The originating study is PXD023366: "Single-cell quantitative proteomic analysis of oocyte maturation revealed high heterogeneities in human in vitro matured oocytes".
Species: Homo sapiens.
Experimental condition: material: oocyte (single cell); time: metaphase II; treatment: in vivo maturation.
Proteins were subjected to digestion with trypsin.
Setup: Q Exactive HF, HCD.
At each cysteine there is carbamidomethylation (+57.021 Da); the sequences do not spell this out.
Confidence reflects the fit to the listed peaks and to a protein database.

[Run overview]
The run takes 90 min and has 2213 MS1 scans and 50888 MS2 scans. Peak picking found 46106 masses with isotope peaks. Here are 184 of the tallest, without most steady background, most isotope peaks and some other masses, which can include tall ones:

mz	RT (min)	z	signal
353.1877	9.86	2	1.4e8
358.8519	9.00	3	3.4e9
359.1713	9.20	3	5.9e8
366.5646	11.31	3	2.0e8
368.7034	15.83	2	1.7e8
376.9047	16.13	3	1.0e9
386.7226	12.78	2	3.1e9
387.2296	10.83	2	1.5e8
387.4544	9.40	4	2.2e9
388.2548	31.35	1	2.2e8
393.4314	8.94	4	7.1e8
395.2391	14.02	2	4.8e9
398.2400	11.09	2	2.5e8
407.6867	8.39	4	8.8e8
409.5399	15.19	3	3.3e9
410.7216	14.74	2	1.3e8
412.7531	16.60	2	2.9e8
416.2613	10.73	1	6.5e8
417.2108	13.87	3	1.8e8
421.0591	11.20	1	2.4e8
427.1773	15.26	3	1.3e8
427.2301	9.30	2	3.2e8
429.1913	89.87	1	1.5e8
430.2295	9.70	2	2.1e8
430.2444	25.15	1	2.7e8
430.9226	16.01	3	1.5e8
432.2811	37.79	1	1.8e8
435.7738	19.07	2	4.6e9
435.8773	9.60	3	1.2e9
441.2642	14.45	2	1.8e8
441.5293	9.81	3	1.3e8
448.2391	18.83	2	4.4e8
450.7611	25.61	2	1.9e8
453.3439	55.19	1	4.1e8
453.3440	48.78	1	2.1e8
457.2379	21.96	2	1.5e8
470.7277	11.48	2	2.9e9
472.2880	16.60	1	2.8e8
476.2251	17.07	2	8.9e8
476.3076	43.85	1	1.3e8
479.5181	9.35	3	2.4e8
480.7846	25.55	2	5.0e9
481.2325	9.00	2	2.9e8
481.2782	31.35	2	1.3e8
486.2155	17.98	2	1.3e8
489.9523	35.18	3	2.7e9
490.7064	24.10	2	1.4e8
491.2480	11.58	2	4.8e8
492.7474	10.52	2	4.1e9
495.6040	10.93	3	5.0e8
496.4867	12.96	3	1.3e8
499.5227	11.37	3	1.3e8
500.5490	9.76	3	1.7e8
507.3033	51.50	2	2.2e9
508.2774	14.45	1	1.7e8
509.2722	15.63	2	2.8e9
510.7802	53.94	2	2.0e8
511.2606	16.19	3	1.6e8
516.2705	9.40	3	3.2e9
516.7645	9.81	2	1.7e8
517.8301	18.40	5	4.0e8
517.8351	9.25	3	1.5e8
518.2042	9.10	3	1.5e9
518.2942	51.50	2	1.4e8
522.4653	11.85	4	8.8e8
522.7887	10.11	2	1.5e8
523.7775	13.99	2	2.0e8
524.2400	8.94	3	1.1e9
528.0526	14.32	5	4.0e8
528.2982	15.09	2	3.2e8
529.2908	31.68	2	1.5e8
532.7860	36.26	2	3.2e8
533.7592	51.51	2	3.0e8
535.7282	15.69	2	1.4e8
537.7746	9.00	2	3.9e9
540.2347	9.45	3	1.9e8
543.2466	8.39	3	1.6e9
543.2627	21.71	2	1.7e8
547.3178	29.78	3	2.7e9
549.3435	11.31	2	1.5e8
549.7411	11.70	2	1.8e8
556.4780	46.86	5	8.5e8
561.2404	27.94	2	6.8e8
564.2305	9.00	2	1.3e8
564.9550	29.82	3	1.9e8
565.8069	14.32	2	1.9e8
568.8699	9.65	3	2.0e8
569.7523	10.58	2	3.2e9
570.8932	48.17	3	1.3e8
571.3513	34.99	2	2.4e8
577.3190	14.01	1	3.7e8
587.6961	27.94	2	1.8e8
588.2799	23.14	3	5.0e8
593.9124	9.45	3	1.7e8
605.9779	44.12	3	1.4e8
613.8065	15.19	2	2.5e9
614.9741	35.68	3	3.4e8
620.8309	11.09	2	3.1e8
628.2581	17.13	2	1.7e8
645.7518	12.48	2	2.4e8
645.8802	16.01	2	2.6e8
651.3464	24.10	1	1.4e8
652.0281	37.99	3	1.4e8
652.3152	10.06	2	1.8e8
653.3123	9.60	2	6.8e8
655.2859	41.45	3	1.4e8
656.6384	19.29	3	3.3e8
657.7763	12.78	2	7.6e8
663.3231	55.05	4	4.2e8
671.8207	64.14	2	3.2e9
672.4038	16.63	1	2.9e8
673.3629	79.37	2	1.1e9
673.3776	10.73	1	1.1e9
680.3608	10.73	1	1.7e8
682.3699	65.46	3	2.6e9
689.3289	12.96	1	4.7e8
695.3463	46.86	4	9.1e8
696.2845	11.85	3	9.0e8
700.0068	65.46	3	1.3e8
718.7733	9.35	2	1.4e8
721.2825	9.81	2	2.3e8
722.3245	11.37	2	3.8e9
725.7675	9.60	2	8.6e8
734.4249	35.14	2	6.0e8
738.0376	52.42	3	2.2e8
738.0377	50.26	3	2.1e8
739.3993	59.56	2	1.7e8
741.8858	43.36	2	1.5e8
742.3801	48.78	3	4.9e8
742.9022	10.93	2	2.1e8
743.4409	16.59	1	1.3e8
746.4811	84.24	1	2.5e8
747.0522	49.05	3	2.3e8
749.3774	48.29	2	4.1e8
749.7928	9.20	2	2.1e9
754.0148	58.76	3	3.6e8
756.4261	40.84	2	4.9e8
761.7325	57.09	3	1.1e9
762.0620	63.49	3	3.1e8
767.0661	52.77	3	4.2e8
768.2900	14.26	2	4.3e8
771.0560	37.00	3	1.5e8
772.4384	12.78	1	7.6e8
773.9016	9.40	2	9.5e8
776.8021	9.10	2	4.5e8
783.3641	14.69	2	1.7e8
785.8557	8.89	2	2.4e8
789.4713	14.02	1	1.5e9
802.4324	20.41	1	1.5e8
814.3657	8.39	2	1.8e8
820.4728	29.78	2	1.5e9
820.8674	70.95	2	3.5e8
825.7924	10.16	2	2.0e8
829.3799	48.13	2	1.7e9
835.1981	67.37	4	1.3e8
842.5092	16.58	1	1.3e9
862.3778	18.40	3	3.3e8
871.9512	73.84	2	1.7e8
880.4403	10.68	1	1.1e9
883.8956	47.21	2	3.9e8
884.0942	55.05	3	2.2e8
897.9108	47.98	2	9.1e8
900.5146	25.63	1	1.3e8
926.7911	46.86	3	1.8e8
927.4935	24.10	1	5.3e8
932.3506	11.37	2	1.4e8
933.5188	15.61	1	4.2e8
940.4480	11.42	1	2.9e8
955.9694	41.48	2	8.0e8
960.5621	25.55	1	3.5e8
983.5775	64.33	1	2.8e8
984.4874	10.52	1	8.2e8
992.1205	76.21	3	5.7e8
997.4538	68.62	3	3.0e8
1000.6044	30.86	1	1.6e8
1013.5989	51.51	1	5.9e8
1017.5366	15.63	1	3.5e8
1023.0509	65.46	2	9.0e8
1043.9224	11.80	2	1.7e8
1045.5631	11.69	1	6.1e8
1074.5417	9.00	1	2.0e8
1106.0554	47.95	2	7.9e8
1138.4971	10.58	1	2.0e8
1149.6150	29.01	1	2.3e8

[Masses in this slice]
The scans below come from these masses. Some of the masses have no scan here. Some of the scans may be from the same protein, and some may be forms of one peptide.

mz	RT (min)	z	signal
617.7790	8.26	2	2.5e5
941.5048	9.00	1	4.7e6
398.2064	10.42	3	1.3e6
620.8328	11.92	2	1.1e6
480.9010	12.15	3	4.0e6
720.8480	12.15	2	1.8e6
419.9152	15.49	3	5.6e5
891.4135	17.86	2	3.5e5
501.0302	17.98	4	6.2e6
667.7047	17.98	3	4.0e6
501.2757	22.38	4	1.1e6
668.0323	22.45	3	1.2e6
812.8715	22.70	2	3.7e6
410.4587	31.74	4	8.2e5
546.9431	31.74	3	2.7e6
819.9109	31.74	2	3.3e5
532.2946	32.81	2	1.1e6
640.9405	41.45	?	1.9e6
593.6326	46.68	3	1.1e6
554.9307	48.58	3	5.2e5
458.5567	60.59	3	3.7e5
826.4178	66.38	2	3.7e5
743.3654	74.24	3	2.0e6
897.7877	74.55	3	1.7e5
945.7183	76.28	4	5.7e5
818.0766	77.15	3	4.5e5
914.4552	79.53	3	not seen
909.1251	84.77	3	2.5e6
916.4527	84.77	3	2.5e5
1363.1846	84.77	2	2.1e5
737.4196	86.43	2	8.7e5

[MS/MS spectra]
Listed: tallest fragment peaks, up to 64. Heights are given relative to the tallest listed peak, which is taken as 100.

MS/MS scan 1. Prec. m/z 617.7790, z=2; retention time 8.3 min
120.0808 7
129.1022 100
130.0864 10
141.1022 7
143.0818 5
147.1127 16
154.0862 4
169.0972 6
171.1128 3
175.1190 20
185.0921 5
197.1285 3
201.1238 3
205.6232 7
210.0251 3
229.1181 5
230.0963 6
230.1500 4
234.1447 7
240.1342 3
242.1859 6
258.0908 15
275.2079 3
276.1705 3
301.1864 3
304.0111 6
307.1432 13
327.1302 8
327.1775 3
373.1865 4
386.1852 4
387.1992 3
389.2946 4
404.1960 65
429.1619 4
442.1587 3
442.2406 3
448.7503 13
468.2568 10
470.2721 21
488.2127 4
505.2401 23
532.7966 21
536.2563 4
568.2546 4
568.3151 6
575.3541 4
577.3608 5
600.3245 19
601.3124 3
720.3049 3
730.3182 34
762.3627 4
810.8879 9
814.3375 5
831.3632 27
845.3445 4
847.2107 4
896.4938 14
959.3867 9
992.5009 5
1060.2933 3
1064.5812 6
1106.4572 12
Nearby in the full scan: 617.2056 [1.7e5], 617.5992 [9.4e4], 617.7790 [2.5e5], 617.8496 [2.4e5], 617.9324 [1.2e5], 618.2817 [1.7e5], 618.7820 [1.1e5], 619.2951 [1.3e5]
Best match: KFNDPNDPCK - 99%
Assignments:
m/z 129.10: y(1)-H2O
m/z 404.20: y(3)
m/z 730.32: y(6)
m/z 831.36: b(7)
m/z 505.24: b(4)
m/z 147.11: y(1)
m/z 307.14: y(2)
m/z 1106.46: y(9)
m/z 130.09: y(1)-NH3
m/z 959.39: y(8)
m/z 327.13: int. NDP
m/z 120.08: immonium F
m/z 814.34: b(7)-NH3
m/z 488.21: b(4)-NH3
m/z 373.19: b(3)-NH3
m/z 845.34: y(7)
m/z 386.19: y(3)-H2O
m/z 276.17: b(2)
m/z 442.16: int. DPND

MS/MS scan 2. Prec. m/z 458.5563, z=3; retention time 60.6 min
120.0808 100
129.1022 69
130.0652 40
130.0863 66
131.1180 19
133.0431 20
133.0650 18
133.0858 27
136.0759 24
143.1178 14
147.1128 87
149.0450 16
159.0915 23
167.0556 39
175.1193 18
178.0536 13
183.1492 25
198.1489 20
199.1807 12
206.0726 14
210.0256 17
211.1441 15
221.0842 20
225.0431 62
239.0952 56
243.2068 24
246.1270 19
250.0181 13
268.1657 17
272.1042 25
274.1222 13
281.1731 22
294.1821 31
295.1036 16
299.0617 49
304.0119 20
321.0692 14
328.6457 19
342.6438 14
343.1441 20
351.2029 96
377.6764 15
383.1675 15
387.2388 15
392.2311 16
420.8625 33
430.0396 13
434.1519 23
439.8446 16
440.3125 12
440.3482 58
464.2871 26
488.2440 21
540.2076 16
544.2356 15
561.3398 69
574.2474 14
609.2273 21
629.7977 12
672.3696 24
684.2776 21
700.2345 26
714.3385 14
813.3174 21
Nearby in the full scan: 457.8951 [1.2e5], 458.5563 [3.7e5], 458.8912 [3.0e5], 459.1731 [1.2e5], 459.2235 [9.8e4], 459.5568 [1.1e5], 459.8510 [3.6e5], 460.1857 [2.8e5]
Best match: ICCLLEPLGFK, carrying an aluminium ion in place of three protons (+23.958 Da) at an undetermined site - 90%
Assignments:
m/z 120.08: immonium F
m/z 351.20: y(3)
m/z 147.11: y(1)
m/z 129.10: y(1)-H2O
m/z 561.34: y(5)
m/z 130.09: y(1)-NH3
m/z 420.86: y(10)³⁺
m/z 294.18: y(2)
m/z 464.29: y(4)
m/z 434.15: b(3)
m/z 281.17: y(5)²⁺
m/z 813.32: b(6)
m/z 133.04: immonium C(cam)
m/z 246.13: a(2)
m/z 268.17: int. PLG
m/z 540.21: int. CLLE(al)
m/z 714.34: y(6)
m/z 274.12: b(2)

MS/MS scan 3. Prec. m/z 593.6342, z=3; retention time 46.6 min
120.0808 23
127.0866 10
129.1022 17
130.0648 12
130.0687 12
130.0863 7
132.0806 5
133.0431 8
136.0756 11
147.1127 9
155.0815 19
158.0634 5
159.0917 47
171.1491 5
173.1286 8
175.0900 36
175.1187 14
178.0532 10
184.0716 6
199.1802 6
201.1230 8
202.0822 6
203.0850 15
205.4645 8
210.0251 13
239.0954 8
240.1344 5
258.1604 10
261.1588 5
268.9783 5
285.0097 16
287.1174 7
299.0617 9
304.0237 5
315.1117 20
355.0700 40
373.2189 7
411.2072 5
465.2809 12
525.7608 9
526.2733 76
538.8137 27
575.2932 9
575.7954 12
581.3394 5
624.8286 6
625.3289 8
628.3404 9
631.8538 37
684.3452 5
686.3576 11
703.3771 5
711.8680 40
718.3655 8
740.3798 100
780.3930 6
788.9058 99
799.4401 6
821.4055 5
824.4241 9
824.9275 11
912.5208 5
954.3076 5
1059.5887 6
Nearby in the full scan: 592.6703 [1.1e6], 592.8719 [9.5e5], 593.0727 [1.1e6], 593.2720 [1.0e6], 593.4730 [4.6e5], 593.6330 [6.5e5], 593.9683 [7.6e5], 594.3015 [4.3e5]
Best match: MAPGCWFLISSRPTR - 99%
Assignments:
m/z 740.38: y(12)²⁺
m/z 788.91: y(13)²⁺
m/z 526.27: y(13)³⁺
m/z 159.09: immonium W
m/z 711.87: y(11)²⁺
m/z 631.85: y(10)²⁺
m/z 175.09: a(2)
m/z 538.81: y(9)²⁺
m/z 120.08: immonium F
m/z 315.11: int. PGC
m/z 155.08: int. PG
m/z 203.09: b(2)
m/z 175.12: y(1)
m/z 465.28: y(8)²⁺
m/z 824.93: y(14)²⁺ M+1
m/z 686.36: y(6)-NH3
m/z 127.09: int. PG-CO
m/z 824.42: y(14)²⁺
m/z 133.04: immonium C(cam)
m/z 173.13: int. IS-CO
m/z 201.12: int. IS
m/z 373.22: y(3)
m/z 780.39: y(13)-NH3²⁺
m/z 1059.59: y(9)-NH3
m/z 799.44: y(7)-NH3
m/z 261.16: int. FL
m/z 703.38: y(6)
m/z 912.52: y(8)-NH3

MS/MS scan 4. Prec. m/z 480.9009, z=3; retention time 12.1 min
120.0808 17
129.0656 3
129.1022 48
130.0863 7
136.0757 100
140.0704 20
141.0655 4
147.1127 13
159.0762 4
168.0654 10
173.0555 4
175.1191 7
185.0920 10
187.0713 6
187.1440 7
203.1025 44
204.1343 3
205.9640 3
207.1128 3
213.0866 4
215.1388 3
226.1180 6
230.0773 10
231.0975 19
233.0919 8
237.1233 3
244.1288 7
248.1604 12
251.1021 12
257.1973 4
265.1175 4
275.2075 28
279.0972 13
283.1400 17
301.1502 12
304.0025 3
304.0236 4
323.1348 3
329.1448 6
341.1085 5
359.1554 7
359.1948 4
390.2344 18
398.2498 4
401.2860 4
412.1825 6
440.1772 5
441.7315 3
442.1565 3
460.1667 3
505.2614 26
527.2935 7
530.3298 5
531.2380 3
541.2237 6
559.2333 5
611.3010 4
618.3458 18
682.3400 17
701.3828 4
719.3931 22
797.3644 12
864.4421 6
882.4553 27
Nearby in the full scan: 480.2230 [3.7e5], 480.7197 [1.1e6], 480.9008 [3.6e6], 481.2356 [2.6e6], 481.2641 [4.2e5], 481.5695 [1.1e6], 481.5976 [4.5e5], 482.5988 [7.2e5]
Best match: TEGDGVYTLN(deam)DKK - 99%
Assignments:
m/z 136.08: immonium Y
m/z 129.10: y(1)-H2O
m/z 203.10: a(2)
m/z 275.21: y(2)
m/z 882.46: y(7)
m/z 505.26: y(4)
m/z 719.39: y(6)
m/z 231.10: b(2)
m/z 390.23: y(3)
m/z 618.35: y(5)
m/z 147.11: y(1)
m/z 230.08: int. GDG
m/z 244.13: y(4)-H2O²⁺
m/z 130.09: y(1)-NH3
m/z 187.14: int. TL-CO
m/z 359.16: int. N(deam)DK
m/z 541.22: b(6)-H2O
m/z 864.44: y(7)-H2O
m/z 187.07: int. EG
m/z 329.14: int. GDGV
m/z 559.23: b(6)
m/z 213.09: b(2)-H2O
m/z 265.12: int. YT
m/z 257.20: y(2)-H2O
m/z 173.06: int. GD
m/z 701.38: y(6)-H2O
m/z 159.08: int. EG-CO
m/z 215.14: int. TL
m/z 531.24: a(6)
m/z 237.12: int. YT-CO
m/z 442.16: b(5)-H2O
m/z 460.17: b(5)
m/z 441.73: y(7)²⁺

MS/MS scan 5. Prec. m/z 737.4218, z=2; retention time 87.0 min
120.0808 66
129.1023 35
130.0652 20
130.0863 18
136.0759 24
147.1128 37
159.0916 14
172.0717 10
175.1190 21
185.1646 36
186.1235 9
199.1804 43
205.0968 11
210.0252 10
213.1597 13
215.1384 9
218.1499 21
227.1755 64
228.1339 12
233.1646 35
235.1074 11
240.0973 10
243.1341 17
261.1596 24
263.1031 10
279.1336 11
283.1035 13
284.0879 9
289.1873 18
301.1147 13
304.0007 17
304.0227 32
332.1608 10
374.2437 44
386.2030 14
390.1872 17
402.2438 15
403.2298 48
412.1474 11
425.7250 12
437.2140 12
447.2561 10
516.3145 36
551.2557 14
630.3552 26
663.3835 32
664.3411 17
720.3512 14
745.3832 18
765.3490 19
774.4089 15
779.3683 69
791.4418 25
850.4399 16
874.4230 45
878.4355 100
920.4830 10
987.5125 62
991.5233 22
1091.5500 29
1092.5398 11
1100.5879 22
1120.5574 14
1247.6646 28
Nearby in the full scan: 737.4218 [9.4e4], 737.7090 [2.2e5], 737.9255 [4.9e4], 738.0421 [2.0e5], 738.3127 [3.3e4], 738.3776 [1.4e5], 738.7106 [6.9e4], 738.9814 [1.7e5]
Best match: LLFILEDLDNIR - 99%
Assignments:
m/z 120.08: immonium F
m/z 227.18: b(2)
m/z 987.51: y(8)
m/z 874.42: y(7)
m/z 374.24: b(3)
m/z 199.18: a(2)
m/z 1247.66: y(10)
m/z 630.36: y(5)
m/z 1100.59: y(9)
m/z 175.12: y(1)
m/z 745.38: y(6)
m/z 402.24: y(3)

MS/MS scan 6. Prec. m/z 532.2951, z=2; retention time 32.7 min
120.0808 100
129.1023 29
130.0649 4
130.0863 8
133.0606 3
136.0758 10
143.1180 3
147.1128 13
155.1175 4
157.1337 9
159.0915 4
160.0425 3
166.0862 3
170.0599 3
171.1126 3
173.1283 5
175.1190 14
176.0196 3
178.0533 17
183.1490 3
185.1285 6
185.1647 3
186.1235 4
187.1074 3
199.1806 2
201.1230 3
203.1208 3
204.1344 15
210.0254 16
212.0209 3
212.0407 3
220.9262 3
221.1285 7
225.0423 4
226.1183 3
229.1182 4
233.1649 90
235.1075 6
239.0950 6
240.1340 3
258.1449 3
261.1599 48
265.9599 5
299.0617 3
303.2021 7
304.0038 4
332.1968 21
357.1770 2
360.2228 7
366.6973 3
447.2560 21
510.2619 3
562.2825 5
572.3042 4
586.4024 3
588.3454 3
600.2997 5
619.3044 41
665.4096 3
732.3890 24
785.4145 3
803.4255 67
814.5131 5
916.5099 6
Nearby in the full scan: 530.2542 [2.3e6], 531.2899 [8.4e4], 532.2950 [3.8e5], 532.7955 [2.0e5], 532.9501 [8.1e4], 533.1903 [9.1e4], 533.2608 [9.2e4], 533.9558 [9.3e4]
Best match: FLALGDSGVGK - 99%
Assignments:
m/z 120.08: immonium F
m/z 233.16: a(2)
m/z 803.43: y(9)
m/z 261.16: b(2)
m/z 619.30: y(7)
m/z 129.10: y(1)-H2O
m/z 732.39: y(8)
m/z 332.20: b(3)
m/z 447.26: y(5)
m/z 204.13: y(2)
m/z 147.11: y(1)
m/z 157.13: int. LA-CO
m/z 130.09: y(1)-NH3
m/z 360.22: y(4)
m/z 303.20: y(3)
m/z 185.13: int. LA
m/z 916.51: y(10)
m/z 562.28: y(6)
m/z 186.12: y(2)-H2O
m/z 785.41: y(9)-H2O
m/z 171.11: int. LG
m/z 143.12: int. LG-CO
m/z 366.70: y(8)²⁺
m/z 187.11: y(2)-NH3
m/z 357.18: int. ALGD

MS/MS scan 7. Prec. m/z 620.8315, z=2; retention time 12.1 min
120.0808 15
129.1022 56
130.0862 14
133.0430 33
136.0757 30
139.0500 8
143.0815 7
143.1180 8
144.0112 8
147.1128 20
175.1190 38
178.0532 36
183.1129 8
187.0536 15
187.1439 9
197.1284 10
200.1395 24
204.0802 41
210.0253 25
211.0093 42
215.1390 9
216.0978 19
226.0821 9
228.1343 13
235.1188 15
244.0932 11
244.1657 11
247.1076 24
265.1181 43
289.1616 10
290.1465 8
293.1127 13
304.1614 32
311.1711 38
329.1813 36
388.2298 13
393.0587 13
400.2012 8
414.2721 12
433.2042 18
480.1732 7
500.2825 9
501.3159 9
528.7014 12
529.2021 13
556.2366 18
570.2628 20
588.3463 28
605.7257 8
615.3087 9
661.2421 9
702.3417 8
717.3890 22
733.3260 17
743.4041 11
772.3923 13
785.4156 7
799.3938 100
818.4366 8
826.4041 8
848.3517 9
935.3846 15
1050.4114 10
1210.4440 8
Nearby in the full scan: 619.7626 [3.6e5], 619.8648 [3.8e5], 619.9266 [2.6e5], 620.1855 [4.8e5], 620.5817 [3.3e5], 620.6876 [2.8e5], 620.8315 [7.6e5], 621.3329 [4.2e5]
Best match: LTNIPSDQQPK - 99%
Assignments:
m/z 799.39: y(7)
m/z 129.10: y(1)-H2O
m/z 311.17: b(3)-H2O
m/z 329.18: b(3)
m/z 147.11: y(1)
m/z 556.24: int. PSDQQ
m/z 130.09: y(1)-NH3
m/z 244.17: y(2)
m/z 197.13: b(2)-H2O
m/z 187.14: a(2)
m/z 215.14: b(2)
m/z 500.28: y(4)
m/z 615.31: y(5)
m/z 400.20: y(7)²⁺
m/z 702.34: y(6)

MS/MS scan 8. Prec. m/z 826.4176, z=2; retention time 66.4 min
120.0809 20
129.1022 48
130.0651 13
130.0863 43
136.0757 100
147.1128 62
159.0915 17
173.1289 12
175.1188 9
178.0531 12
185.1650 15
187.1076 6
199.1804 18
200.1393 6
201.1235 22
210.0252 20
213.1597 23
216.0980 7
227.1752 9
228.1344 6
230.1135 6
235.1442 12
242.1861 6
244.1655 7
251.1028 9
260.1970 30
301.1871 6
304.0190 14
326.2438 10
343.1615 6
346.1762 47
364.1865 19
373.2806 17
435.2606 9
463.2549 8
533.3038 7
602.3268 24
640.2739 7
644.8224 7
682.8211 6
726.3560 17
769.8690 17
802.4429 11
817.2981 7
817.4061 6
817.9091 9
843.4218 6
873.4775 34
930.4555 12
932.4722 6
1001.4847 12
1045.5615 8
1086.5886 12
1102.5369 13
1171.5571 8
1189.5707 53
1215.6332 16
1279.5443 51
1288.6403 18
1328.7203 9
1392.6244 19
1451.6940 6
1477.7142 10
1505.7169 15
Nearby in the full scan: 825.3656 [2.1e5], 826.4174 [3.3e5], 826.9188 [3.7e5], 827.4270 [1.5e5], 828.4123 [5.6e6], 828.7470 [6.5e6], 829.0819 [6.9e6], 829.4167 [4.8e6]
Best match: LSYVSTASGFEDLLK and a sodium ion in place of a proton (+21.982 Da), position not fixed by the fragments - 90%
Assignments:
m/z 136.08: immonium Y
m/z 147.11: y(1)
m/z 1189.57: y(11)
m/z 1279.54: b(12)
m/z 129.10: y(1)-H2O
m/z 346.18: b(3)-H2O
m/z 130.09: y(1)-NH3
m/z 260.20: y(2)
m/z 201.12: b(2)
m/z 120.08: immonium F
m/z 1392.62: b(13)
m/z 364.19: b(3)
m/z 1288.64: y(12)
m/z 199.18: int. LL-CO
m/z 769.87: y(14)²⁺
m/z 726.36: y(13)²⁺
m/z 373.28: y(3)
m/z 1505.72: b(14)
m/z 1102.54: y(10)
m/z 173.13: a(2)
m/z 930.46: y(8)
m/z 1001.48: y(9)
m/z 1477.71: a(14)
m/z 817.91: precursor-H2O²⁺ M+1
m/z 251.10: int. SY
m/z 435.26: a(4)
m/z 227.18: int. LL
m/z 1171.56: y(11)-H2O
m/z 463.25: b(4)
m/z 644.82: y(12)²⁺
m/z 216.10: int. ASG
m/z 1451.69: y(13)
m/z 242.19: y(2)-H2O
m/z 817.41: precursor-H2O²⁺
m/z 187.11: int. VS
m/z 843.42: y(7)

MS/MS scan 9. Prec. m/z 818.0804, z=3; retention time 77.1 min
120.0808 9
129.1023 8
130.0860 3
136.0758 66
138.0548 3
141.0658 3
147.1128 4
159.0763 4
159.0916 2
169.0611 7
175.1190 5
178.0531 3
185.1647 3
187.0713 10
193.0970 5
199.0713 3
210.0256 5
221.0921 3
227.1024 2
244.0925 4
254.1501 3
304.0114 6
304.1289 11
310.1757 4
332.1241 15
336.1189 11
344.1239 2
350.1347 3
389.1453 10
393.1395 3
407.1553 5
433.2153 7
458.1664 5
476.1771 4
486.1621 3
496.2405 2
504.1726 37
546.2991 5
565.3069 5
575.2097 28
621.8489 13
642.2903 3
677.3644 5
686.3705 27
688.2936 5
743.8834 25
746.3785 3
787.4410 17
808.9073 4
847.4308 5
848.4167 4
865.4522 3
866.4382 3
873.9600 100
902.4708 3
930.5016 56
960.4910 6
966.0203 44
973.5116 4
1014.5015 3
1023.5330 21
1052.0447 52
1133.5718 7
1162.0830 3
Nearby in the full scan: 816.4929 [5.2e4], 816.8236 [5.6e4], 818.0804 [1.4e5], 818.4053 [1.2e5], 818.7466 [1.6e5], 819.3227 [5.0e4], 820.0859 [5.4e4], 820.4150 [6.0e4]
Best match: EGYGDALLFDELRADQLLSNGR - 99%
Assignments:
m/z 873.96: y(15)²⁺
m/z 136.08: immonium Y
m/z 930.50: y(16)²⁺
m/z 1052.04: y(19)²⁺
m/z 966.02: y(17)²⁺
m/z 504.17: b(5)-H2O
m/z 575.21: b(6)-H2O
m/z 686.37: y(12)²⁺
m/z 743.88: y(13)²⁺
m/z 1023.53: y(18)²⁺
m/z 787.44: y(7)
m/z 332.12: b(3)-H2O
m/z 621.85: y(11)²⁺
m/z 336.12: int. YGD
m/z 389.15: b(4)-H2O
m/z 187.07: b(2)
m/z 120.08: immonium F
m/z 1133.57: y(20)²⁺
m/z 169.06: b(2)-H2O
m/z 433.22: y(4)
m/z 193.10: int. GY-CO
m/z 546.30: y(5)
m/z 688.29: b(7)-H2O
m/z 175.12: y(1)
m/z 677.36: y(12)-H2O²⁺
m/z 407.16: b(4)
m/z 565.31: y(10)²⁺
m/z 244.09: int. DQ
m/z 808.91: y(14)-NH3²⁺
m/z 973.51: y(9)
m/z 159.08: a(2)
m/z 221.09: int. GY
m/z 1162.08: y(21)²⁺
m/z 865.45: y(15)-NH3²⁺
m/z 902.47: y(8)
m/z 350.13: b(3)
m/z 393.14: int. GYGD

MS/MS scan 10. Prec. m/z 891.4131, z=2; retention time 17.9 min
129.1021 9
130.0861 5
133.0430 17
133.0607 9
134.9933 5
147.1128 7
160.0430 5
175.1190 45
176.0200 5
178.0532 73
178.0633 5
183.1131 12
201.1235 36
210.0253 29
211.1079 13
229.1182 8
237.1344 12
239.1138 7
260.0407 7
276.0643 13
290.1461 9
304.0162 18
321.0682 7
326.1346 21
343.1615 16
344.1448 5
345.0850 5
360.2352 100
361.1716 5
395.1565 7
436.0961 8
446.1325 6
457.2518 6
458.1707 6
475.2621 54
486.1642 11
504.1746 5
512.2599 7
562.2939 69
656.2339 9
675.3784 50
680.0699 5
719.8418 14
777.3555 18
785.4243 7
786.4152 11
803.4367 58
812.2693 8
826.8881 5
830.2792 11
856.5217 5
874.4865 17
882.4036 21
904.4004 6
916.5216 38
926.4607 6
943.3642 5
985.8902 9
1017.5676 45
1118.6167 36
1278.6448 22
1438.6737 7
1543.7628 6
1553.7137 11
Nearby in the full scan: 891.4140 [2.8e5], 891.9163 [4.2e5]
Best match: EVDCCTTLQLSN(deam)GKR - 99%
Assignments:
m/z 360.24: y(3)
m/z 562.29: y(5)
m/z 803.44: y(7)
m/z 475.26: y(4)
m/z 675.38: y(6)
m/z 1017.57: y(9)
m/z 175.12: y(1)
m/z 916.52: y(8)
m/z 1118.62: y(10)
m/z 201.12: a(2)
m/z 1278.64: y(11)
m/z 882.40: precursor-H2O²⁺
m/z 326.13: b(3)-H2O
m/z 777.36: y(13)²⁺
m/z 133.04: immonium C(cam)
m/z 719.84: y(12)²⁺
m/z 276.06: int. DC
m/z 211.11: b(2)-H2O
m/z 786.42: y(7)-NH3
m/z 486.16: b(4)-H2O
m/z 1553.71: y(13)
m/z 436.10: int. DCC
m/z 229.12: b(2)
m/z 785.42: y(7)-H2O
m/z 321.07: int. CC
m/z 1438.67: y(12)
m/z 457.25: y(4)-H2O
m/z 344.14: b(3)
m/z 504.17: b(4)
m/z 826.89: y(14)²⁺

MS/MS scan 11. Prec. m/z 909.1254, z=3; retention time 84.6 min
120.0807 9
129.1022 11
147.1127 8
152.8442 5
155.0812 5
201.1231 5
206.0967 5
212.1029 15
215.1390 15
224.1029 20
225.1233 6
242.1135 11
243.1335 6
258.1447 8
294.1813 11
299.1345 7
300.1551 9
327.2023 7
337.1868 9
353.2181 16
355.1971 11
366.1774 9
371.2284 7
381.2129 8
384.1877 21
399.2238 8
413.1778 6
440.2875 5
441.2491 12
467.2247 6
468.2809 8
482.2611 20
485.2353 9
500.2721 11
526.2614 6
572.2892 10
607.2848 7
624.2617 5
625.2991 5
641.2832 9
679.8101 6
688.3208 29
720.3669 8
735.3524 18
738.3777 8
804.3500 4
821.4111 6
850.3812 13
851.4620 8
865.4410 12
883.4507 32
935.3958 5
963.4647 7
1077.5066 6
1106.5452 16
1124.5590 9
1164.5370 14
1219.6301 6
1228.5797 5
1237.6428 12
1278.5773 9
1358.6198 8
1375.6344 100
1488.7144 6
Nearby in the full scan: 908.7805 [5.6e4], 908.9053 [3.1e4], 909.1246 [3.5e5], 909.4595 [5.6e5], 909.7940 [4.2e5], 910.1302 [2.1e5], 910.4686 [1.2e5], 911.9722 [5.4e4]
Best match: EIGVTPASQPGSIIPNSNLDYMFFK - 99%
Assignments:
m/z 1375.63: y(11)
m/z 883.45: b(9)
m/z 688.32: y(11)²⁺
m/z 384.19: int. PASQ
m/z 224.10: int. PGS-H2O
m/z 482.26: b(5)-H2O
m/z 735.35: y(5)
m/z 1106.55: b(12)-H2O
m/z 212.10: int. PN
m/z 215.14: a(2)
m/z 1164.54: y(9)
m/z 850.38: y(6)
m/z 865.44: b(9)-H2O
m/z 441.25: y(3)
m/z 1237.64: b(13)
m/z 129.10: y(1)-H2O
m/z 500.27: b(5)
m/z 242.11: int. PGS
m/z 355.20: int. GVTP
m/z 294.18: y(2)
m/z 572.29: y(4)
m/z 1124.56: b(12)
m/z 120.08: immonium F
m/z 1278.58: y(10)
m/z 300.16: b(3)
m/z 147.11: y(1)
m/z 381.21: b(4)-H2O
m/z 468.28: int. PGSII
m/z 258.14: int. GVT
m/z 399.22: b(4)
m/z 1358.62: y(11)-NH3
m/z 963.46: y(7)
m/z 371.23: a(4)
m/z 299.13: int. PNS
m/z 1488.71: y(12)
m/z 679.81: y(11)-NH3²⁺
m/z 225.12: b(2)-H2O
m/z 243.13: b(2)
m/z 1219.63: b(13)-H2O
m/z 526.26: int. PNSNL
m/z 1077.51: y(8)
m/z 413.18: int. PNSN
m/z 155.08: int. PG
m/z 201.12: int. VT

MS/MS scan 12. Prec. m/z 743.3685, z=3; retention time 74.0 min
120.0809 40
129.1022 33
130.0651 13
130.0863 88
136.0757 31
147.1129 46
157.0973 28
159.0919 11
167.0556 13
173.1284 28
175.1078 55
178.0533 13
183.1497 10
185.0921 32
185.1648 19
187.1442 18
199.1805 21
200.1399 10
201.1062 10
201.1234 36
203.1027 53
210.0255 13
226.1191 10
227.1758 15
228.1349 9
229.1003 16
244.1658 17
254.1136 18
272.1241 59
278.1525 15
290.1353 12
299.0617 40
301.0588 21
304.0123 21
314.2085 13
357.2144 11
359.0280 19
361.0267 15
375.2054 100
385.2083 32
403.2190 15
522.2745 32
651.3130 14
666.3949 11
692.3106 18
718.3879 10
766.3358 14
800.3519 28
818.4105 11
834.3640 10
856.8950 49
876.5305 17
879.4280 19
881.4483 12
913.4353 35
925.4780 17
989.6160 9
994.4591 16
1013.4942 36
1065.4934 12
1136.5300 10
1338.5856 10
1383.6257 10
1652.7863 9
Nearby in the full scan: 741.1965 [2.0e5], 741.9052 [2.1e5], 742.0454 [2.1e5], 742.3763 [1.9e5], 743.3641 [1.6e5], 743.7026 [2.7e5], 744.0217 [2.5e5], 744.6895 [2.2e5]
Best match: unassigned

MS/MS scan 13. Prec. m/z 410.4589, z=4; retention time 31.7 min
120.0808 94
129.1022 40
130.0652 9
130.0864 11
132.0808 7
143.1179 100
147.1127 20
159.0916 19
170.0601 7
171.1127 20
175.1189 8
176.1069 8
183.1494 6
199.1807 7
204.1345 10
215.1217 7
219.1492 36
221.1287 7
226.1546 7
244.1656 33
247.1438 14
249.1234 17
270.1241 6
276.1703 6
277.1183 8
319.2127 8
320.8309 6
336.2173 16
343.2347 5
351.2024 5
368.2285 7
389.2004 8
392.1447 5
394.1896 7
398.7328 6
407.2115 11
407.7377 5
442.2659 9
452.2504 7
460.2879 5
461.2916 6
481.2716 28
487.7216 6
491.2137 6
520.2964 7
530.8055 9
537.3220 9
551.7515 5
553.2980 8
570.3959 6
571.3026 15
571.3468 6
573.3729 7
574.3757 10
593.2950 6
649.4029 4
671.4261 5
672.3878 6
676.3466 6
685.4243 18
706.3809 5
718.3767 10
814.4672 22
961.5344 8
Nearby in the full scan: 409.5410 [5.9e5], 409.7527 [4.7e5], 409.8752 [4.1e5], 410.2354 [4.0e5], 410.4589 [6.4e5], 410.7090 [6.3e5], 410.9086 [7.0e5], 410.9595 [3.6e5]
Best match: KFMLQWESHTFGK - 99%
Assignments:
m/z 120.08: immonium F
m/z 129.10: y(1)-H2O
m/z 147.11: y(1)
m/z 159.09: immonium W
m/z 571.30: y(5)-H2O
m/z 407.21: b(3)
m/z 130.09: y(1)-NH3
m/z 204.13: y(2)
m/z 176.11: y(3)²⁺
m/z 389.20: b(3)-H2O
m/z 394.19: y(7)-H2O²⁺
m/z 452.25: y(4)
m/z 520.30: b(4)
m/z 487.72: y(8)-NH3²⁺
m/z 276.17: b(2)
m/z 676.35: y(6)
m/z 551.75: y(9)-NH3²⁺
m/z 351.20: y(3)
Likely interfering peptide: GIVFEDVKVPK (3+), giving b(2) 171.11, y(2) 244.17, y(3) 343.23, y(5) 570.40, y(6) 685.42, y(7) 814.47, y(8) 961.53

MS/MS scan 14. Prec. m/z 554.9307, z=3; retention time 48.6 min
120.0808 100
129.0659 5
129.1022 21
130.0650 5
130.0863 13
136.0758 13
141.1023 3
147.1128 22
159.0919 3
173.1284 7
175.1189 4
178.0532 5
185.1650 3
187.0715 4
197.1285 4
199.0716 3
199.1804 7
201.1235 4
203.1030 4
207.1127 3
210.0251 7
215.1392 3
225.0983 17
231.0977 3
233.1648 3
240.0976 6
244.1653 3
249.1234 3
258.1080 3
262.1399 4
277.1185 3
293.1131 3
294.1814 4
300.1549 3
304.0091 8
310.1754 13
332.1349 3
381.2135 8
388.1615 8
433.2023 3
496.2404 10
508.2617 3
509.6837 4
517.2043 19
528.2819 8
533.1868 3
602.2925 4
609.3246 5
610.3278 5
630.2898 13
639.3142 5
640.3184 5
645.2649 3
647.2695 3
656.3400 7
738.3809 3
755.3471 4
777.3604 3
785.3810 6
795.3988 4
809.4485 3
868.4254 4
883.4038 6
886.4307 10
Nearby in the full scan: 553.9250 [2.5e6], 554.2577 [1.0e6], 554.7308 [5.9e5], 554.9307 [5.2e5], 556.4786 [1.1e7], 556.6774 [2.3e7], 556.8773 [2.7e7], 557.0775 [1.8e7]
Best match: SHYEIFTEQFSFK - 99%
Assignments:
m/z 120.08: immonium F
m/z 147.11: y(1)
m/z 129.10: y(1)-H2O
m/z 517.20: b(4)
m/z 225.10: b(2)
m/z 130.09: y(1)-NH3
m/z 630.29: b(5)
m/z 136.08: immonium Y
m/z 886.43: y(7)
m/z 381.21: y(3)
m/z 528.28: y(4)
m/z 388.16: b(3)
m/z 656.34: y(5)
m/z 785.38: y(6)
m/z 240.10: int. EQ-H2O
m/z 639.31: y(5)-NH3
m/z 602.29: a(5)
m/z 294.18: y(2)
m/z 868.43: y(7)-H2O
m/z 203.10: int. TE-CO
m/z 249.12: int. FT
m/z 293.11: int. YE
m/z 777.36: b(6)
m/z 231.10: int. TE
m/z 258.11: int. EQ

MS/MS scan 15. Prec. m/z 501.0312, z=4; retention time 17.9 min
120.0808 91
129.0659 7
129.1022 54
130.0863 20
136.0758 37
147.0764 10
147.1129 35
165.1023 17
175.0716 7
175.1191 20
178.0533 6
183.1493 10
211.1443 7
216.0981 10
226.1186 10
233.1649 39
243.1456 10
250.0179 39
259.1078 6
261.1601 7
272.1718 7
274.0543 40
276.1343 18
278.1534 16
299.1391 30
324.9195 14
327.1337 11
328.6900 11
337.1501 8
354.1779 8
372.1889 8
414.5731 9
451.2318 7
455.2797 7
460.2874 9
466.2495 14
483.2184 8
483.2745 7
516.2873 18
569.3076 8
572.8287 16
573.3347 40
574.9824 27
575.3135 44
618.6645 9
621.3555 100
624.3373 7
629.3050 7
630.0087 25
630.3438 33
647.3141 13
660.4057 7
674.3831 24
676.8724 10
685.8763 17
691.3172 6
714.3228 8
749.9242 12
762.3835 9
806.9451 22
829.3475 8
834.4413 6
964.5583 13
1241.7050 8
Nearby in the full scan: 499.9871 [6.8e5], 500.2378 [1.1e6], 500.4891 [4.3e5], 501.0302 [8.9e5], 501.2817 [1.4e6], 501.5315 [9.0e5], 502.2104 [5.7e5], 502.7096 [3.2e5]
Best match: IFQNKEPLIRPTASQMK - 99%
Assignments:
m/z 621.36: y(11)²⁺
m/z 120.08: immonium F
m/z 129.10: y(1)-H2O
m/z 233.16: a(2)
m/z 147.11: y(1)
m/z 630.34: y(16)³⁺ M+1
m/z 630.01: y(16)³⁺
m/z 806.95: y(14)²⁺
m/z 130.09: y(1)-NH3
m/z 276.13: int. FQ
m/z 516.29: y(9)²⁺
m/z 685.88: y(12)²⁺
m/z 572.83: y(10)²⁺
m/z 278.15: y(2)
m/z 647.31: y(6)-H2O
m/z 749.92: y(13)²⁺
m/z 243.15: int. NK
m/z 216.10: int. SQ
m/z 183.15: int. PL-CO
m/z 676.87: y(12)-H2O²⁺
m/z 762.38: y(7)
m/z 414.57: y(11)³⁺
m/z 372.19: b(3)-NH3
m/z 1241.71: y(11)
m/z 451.23: y(8)-NH3²⁺
m/z 261.16: b(2)
m/z 211.14: int. PL

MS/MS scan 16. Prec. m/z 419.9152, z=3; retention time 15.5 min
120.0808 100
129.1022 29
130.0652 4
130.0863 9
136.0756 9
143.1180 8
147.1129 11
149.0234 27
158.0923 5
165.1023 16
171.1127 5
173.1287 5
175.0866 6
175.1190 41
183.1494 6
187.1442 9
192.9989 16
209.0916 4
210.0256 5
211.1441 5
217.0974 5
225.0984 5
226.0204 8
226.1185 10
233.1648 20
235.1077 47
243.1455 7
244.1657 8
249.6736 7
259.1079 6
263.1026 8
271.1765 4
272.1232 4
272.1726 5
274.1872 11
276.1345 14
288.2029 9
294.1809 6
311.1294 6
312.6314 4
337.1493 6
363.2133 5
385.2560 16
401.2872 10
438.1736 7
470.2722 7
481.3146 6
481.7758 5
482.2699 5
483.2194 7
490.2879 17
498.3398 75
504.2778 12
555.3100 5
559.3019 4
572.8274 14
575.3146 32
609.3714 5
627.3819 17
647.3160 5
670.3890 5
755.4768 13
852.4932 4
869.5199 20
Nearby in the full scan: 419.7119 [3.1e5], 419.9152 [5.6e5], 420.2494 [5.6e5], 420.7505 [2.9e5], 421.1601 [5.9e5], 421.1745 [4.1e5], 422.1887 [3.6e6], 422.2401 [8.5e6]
Best match: IFQNKEPLIR - 99%
Assignments:
m/z 120.08: immonium F
m/z 498.34: y(4)
m/z 175.12: y(1)
m/z 233.16: a(2)
m/z 869.52: y(7)
m/z 627.38: y(5)
m/z 490.29: y(8)-H2O²⁺
m/z 572.83: y(9)²⁺
m/z 276.13: int. FQ
m/z 755.48: y(6)
m/z 401.29: y(3)
m/z 288.20: y(2)
m/z 249.67: y(4)²⁺
m/z 243.15: int. NK
m/z 481.31: y(4)-NH3
m/z 183.15: int. PL-CO
m/z 211.14: int. PL
m/z 158.09: y(1)-NH3
m/z 609.37: y(5)-H2O
m/z 852.49: y(7)-NH3
m/z 271.18: y(2)-NH3

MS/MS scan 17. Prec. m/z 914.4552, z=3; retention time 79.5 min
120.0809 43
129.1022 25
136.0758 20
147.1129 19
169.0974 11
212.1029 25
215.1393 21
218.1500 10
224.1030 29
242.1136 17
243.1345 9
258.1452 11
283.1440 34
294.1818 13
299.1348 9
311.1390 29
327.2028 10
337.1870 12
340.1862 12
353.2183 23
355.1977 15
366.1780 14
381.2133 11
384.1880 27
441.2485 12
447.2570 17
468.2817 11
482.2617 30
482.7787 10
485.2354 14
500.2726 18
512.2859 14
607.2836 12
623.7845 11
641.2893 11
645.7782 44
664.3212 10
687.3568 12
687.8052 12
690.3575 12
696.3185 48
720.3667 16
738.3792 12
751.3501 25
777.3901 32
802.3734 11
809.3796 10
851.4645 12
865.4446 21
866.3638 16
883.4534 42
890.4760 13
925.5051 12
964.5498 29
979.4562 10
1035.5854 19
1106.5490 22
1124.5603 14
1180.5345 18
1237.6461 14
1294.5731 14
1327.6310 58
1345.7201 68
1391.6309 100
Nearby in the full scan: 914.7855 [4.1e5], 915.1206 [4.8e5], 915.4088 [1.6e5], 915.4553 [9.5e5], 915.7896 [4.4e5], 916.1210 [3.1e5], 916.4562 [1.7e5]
Compared with scan 11, the neutral mass is about 15.99 Da heavier. The peaks in common include that scan's b(2), b(5), b(9), b(12), b(13), y(1), y(2) and y(3). Shifted by that mass: scan 11's y(5) to 751.35, y(7) to 979.46, y(9) to 1180.53, y(10) to 1294.57, y(11) to 1391.63.
Best match: EIGVTPASQPGSIIPNSNLDYM(ox)FFK - 99%
Assignments:
m/z 1391.63: y(11)
m/z 1327.63: y(11)-CH4SO
m/z 696.32: y(11)²⁺
m/z 120.08: immonium F
m/z 883.45: b(9)
m/z 482.26: b(5)-H2O
m/z 224.10: int. PGS-H2O
m/z 384.19: int. PASQ
m/z 129.10: y(1)-H2O
m/z 751.35: y(5)
m/z 212.10: int. PN
m/z 1106.55: b(12)-H2O
m/z 865.44: b(9)-H2O
m/z 215.14: a(2)
m/z 136.08: immonium Y
m/z 147.11: y(1)
m/z 1180.53: y(9)
m/z 500.27: b(5)
m/z 242.11: int. PGS
m/z 355.20: int. GVTP
m/z 1294.57: y(10)
m/z 1124.56: b(12)
m/z 1237.65: b(13)
m/z 294.18: y(2)
m/z 687.81: y(11)-NH3²⁺
m/z 441.25: y(3)
m/z 381.21: b(4)-H2O
m/z 468.28: int. PGSII
m/z 641.29: int. PNSNLD
m/z 169.10: int. PA
m/z 258.15: int. GVT
m/z 802.37: y(6)-CH4SO
m/z 664.32: y(11)-CH4SO²⁺
m/z 979.46: y(7)
m/z 243.13: b(2)
m/z 299.13: int. PNS

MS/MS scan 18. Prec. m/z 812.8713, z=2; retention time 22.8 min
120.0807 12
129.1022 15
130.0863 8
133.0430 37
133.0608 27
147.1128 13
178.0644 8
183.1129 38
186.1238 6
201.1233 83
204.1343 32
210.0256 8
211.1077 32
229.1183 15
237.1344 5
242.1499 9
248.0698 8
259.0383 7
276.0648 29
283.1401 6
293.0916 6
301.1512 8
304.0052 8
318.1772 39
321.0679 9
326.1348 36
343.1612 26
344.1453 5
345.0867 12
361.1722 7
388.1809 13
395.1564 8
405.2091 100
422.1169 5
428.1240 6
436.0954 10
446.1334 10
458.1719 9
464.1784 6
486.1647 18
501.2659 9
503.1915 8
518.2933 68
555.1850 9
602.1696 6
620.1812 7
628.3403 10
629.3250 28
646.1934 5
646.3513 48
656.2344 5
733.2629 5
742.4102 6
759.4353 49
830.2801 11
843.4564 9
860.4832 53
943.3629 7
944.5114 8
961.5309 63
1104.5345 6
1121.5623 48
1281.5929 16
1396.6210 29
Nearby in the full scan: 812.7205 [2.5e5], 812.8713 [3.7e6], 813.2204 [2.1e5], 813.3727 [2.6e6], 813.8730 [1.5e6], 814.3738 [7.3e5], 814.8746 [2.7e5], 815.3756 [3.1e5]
Relative to scan 10, this peptide measures about 157.08 Da lighter. Recurring here: scan 10's b(2) and b(3). Moved by the same mass: that scan's y(4) to 318.18 (y(3) here), y(5) to 405.21 (y(4) here), y(6) to 518.29 (y(5) here), y(7) to 646.35 (y(6) here), y(8) to 759.44 (y(7) here).
Best match: EVDCCTTLQLSNGK - 99%
Assignments:
m/z 405.21: y(4)
m/z 201.12: a(2)
m/z 518.29: y(5)
m/z 961.53: y(9)
m/z 860.48: y(8)
m/z 759.44: y(7)
m/z 1121.56: y(10)
m/z 646.35: y(6)
m/z 318.18: y(3)
m/z 133.04: immonium C(cam)
m/z 326.13: b(3)-H2O
m/z 204.13: y(2)
m/z 211.11: b(2)-H2O
m/z 1396.62: y(12)
m/z 276.06: int. DC
m/z 629.33: y(6)-NH3
m/z 486.16: b(4)-H2O
m/z 1281.59: y(11)
m/z 129.10: y(1)-H2O
m/z 229.12: b(2)
m/z 388.18: y(4)-NH3
m/z 147.11: y(1)
m/z 628.34: y(6)-H2O
m/z 436.10: int. DCC
m/z 242.15: int. LQ
m/z 321.07: int. CC
m/z 843.46: y(8)-NH3
m/z 501.27: y(5)-NH3
m/z 248.07: int. DC-CO
m/z 130.09: y(1)-NH3
m/z 301.15: y(3)-NH3
m/z 944.51: y(9)-NH3
m/z 186.12: y(2)-H2O
m/z 742.41: y(7)-NH3
m/z 1104.53: y(10)-NH3
m/z 344.15: b(3)
m/z 422.12: int. CCT
m/z 646.19: b(5)-H2O

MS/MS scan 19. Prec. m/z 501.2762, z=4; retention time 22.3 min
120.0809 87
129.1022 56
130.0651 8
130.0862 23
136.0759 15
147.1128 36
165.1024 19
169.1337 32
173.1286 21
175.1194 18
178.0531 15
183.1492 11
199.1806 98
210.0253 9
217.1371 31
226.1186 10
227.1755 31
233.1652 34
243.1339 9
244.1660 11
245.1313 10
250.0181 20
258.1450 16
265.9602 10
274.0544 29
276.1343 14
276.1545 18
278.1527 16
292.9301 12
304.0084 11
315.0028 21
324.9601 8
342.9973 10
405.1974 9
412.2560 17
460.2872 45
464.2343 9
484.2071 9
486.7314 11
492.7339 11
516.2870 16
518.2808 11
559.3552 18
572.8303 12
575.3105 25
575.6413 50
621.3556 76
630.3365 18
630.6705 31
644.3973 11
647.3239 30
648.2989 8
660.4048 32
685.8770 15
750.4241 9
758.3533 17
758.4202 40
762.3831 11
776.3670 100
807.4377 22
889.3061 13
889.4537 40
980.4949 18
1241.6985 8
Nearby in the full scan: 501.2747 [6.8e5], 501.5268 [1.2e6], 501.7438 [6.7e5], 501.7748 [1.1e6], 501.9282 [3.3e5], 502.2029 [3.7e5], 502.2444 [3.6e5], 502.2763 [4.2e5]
Compared with scan 15, this peptide measures about 0.98 Da heavier. Shared peaks include scan 15's y(1), y(2), y(7), y(9)²⁺, y(10)²⁺, y(11), y(11)²⁺ and y(12)²⁺. Moved by the same mass, divided by the ion's charge: scan 15's y(14)²⁺ to 807.44, y(16)³⁺ to 630.34.
Best match: IFQN(deam)KEPLIRPTASQMK - 85% or something else - 15%
Assignments:
m/z 120.08: immonium F
m/z 621.36: y(11)²⁺
m/z 129.10: y(1)-H2O
m/z 147.11: y(1)
m/z 233.17: a(2)
m/z 630.67: y(16)³⁺ M+1
m/z 647.32: y(6)-H2O
m/z 130.09: y(1)-NH3
m/z 807.44: y(14)²⁺
m/z 630.34: y(16)³⁺
m/z 516.29: y(9)²⁺
m/z 278.15: y(2)
m/z 685.88: y(12)²⁺
m/z 572.83: y(10)²⁺
m/z 762.38: y(7)
m/z 1241.70: y(11)
m/z 648.30: y(6)-NH3

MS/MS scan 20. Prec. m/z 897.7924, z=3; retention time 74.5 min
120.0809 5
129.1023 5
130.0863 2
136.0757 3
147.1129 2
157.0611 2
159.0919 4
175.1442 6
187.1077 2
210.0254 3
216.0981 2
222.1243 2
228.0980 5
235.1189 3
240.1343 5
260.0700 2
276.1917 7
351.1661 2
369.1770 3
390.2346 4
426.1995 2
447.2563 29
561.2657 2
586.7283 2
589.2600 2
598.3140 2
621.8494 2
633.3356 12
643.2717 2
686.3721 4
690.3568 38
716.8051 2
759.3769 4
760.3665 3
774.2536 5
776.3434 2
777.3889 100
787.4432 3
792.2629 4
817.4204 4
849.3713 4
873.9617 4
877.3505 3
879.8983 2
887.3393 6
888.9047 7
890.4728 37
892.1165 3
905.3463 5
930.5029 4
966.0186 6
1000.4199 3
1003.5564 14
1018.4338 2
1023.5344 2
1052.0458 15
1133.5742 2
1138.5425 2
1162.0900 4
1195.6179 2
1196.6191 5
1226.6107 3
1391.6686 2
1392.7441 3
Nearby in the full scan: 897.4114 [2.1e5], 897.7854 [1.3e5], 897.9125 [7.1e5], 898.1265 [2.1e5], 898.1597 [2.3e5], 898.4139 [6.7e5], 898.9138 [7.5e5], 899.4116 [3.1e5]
Relative to scan 9, this peptide measures about 239.14 Da heavier. The peaks in common include that scan's y(12)²⁺, y(15)²⁺, y(16)²⁺, y(17)²⁺, y(18)²⁺, y(19)²⁺, y(20)²⁺ and y(21)²⁺. Shifted by that mass: that scan's b(2) to 426.20 (b(4) here), b(3) to 589.26 (b(5) here).
Best match: (pyro)-QKEGYGDALLFDELRADQLLSNGR - 90%
Assignments:
m/z 1052.05: y(19)²⁺
m/z 966.02: y(17)²⁺
m/z 240.13: b(2)
m/z 120.08: immonium F
m/z 873.96: y(15)²⁺
m/z 1162.09: y(21)²⁺
m/z 817.42: y(14)²⁺
m/z 930.50: y(16)²⁺
m/z 686.37: y(12)²⁺
m/z 892.12: precursor-NH3³⁺
m/z 136.08: immonium Y
m/z 787.44: y(7)
m/z 1226.61: y(22)²⁺
m/z 369.18: b(3)
m/z 561.27: a(5)
m/z 1023.53: y(18)²⁺
m/z 351.17: b(3)-H2O
m/z 1133.57: y(20)²⁺
m/z 426.20: b(4)
m/z 621.85: y(11)²⁺
m/z 589.26: b(5)
m/z 222.12: b(2)-H2O

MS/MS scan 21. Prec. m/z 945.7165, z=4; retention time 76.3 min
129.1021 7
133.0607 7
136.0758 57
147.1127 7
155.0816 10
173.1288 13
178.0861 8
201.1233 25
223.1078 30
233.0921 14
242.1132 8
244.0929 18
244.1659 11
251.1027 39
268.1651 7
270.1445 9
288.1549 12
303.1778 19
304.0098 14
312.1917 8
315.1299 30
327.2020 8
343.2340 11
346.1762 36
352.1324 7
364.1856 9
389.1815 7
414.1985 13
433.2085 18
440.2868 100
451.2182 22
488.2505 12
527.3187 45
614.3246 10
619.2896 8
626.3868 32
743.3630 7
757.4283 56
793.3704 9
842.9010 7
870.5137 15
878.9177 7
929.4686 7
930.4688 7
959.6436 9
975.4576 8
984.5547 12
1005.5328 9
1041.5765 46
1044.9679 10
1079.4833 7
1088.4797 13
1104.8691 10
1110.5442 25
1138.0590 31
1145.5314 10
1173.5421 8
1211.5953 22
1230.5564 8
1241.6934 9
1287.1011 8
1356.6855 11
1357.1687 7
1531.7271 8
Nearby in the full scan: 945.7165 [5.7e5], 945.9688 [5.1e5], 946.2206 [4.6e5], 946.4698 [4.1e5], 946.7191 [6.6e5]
Best match: YSLSPGIGYMIQDTEDHKVASMDSIGNLMVSPPVK - 90%
Assignments:
m/z 440.29: y(4)
m/z 136.08: immonium Y
m/z 757.43: y(7)
m/z 1041.58: y(10)
m/z 527.32: y(5)
m/z 251.10: b(2)
m/z 346.18: b(3)-H2O
m/z 626.39: y(6)
m/z 223.11: a(2)
m/z 1110.54: y(31)³⁺
m/z 201.12: int. SL
m/z 451.22: b(4)
m/z 244.09: int. QD
m/z 433.21: b(4)-H2O
m/z 870.51: y(8)
m/z 233.09: b(2)-H2O
m/z 173.13: int. SL-CO
m/z 488.25: int. PGIGY
m/z 288.15: int. SLS
m/z 984.55: y(9)
m/z 343.23: y(3)
m/z 155.08: int. PG
m/z 270.14: int. SLS-H2O
m/z 1241.69: y(12)
m/z 1005.53: y(19)²⁺
m/z 364.19: b(3)
m/z 242.11: int. SPG
m/z 619.29: int. PGIGYM
m/z 1531.73: y(28)²⁺
m/z 129.10: y(1)-H2O
m/z 352.13: int. GYM
m/z 268.17: int. PGI
m/z 147.11: y(1)

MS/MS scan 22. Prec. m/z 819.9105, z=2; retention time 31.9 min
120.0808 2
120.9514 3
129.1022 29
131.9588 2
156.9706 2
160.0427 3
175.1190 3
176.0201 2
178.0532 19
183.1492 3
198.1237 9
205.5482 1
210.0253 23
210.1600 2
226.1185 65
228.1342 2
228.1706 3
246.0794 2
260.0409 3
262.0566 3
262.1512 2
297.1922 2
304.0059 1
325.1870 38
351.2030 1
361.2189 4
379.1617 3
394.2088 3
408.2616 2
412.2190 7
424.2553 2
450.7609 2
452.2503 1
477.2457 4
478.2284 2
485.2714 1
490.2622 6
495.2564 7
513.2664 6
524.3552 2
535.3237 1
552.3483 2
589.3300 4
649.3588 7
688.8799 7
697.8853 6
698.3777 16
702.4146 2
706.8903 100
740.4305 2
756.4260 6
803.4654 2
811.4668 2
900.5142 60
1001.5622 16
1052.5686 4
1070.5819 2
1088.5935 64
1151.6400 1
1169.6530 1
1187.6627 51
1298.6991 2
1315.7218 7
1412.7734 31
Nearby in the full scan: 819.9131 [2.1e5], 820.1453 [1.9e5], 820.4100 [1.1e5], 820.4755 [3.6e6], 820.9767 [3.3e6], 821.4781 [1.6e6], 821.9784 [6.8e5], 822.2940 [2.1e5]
Best match: KFMLQWESHTFGK - 60% or something else - 40%
Assignments:
m/z 129.10: y(1)-H2O
m/z 120.08: immonium F
m/z 351.20: y(3)
m/z 452.25: y(4)
Likely interfering peptide: KVPQVSTPTLVEVSR (2+), giving y(1) 175.12, b(2) 228.17, y(2) 262.15, y(3) 361.22, y(4) 490.26, b(5) 552.35, y(5) 589.33, y(6) 702.41, b(7) 740.43, y(7) 803.47, y(8) 900.51, y(9) 1001.56, y(10) 1088.59, y(11) 1187.66, y(12) 1315.72, y(13) 1412.77

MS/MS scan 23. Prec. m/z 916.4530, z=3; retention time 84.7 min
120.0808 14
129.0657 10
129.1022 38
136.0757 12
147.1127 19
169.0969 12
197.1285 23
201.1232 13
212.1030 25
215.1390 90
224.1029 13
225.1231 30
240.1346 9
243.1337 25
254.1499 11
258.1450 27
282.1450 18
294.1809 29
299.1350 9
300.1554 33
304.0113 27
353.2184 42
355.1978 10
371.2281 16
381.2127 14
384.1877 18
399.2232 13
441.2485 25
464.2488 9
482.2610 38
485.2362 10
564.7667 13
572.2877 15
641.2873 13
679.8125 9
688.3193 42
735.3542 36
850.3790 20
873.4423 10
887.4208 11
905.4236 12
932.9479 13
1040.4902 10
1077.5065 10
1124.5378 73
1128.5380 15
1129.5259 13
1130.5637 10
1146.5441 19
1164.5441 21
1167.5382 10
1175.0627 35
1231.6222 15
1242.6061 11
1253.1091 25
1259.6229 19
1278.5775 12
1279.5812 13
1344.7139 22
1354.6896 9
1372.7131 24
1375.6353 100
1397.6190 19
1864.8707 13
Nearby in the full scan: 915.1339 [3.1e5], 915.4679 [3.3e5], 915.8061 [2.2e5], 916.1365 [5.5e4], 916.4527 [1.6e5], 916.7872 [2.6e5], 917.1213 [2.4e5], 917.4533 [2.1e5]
Best match: no peptide assigned

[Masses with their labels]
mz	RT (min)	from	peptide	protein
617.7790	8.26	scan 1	KFNDPNDPCK	SUPV3L1
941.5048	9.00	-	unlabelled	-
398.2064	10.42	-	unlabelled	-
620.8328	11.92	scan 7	LTNIPSDQQPK	PADI6
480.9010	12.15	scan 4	TEGDGVYTLN(deam)DKK	HP (or a close relative)
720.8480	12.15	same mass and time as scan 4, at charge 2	TEGDGVYTLN(deam)DKK	HP (or a close relative)
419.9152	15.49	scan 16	IFQNKEPLIR	NLRP11
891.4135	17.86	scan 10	EVDCCTTLQLSN(deam)GKR	NLRP11
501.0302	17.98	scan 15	IFQNKEPLIRPTASQMK	NLRP11
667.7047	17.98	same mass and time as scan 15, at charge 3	IFQNKEPLIRPTASQMK	NLRP11
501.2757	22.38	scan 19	IFQN(deam)KEPLIRPTASQMK	NLRP11
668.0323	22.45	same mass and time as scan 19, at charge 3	IFQN(deam)KEPLIRPTASQMK	NLRP11
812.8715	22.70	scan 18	EVDCCTTLQLSNGK	NLRP11
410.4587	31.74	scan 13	KFMLQWESHTFGK	NLRP11
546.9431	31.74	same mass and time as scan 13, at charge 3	KFMLQWESHTFGK	NLRP11
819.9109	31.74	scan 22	KFMLQWESHTFGK (uncertain)	NLRP11, if the peptide is right
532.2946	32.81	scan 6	FLALGDSGVGK	RAB27A
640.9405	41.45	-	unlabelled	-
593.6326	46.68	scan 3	MAPGCWFLISSRPTR	NLRP11
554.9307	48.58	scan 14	SHYEIFTEQFSFK	CRYM
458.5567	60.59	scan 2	ICCLLEPLGFK with an aluminium ion in place of three protons (+23.958 Da); the site is not settled	PADI6
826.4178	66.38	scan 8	LSYVSTASGFEDLLK, carrying a sodium ion in place of a proton (+21.982 Da) at an undetermined site	NLRP11
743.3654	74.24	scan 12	unlabelled	-
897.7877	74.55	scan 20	(pyro)-QKEGYGDALLFDELRADQLLSNGR	PADI6
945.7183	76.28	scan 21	YSLSPGIGYMIQDTEDHKVASMDSIGNLMVSPPVK	PADI6
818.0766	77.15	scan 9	EGYGDALLFDELRADQLLSNGR	PADI6
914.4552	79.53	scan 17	EIGVTPASQPGSIIPNSNLDYM(ox)FFK	NLRP11
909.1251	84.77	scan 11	EIGVTPASQPGSIIPNSNLDYMFFK	NLRP11
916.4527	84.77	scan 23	unlabelled	-
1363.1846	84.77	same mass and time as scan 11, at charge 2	EIGVTPASQPGSIIPNSNLDYMFFK	NLRP11
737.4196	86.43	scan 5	LLFILEDLDNIR	NLRP11

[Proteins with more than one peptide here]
- Scans 2, 7, 9, 20 and 21: 5 peptides of Inactive protein-arginine deiminase type-6 (PADI6, Q6TGC4). These scans cover residues 392-426, 518-541, 596-606 and 647-657 of its 694 residues.
- Scans 3, 5, 8, 10, 11, 13, 15, 16, 17, 18 and 19: 9 peptides of NACHT, LRR and PYD domains-containing protein 11 (NLRP11, P59045). These scans cover residues 103-115, 224-235, 267-281, 291-305, 601-617, 669-683 and 990-1014 of its 1033 residues. Scan 22 may belong here too.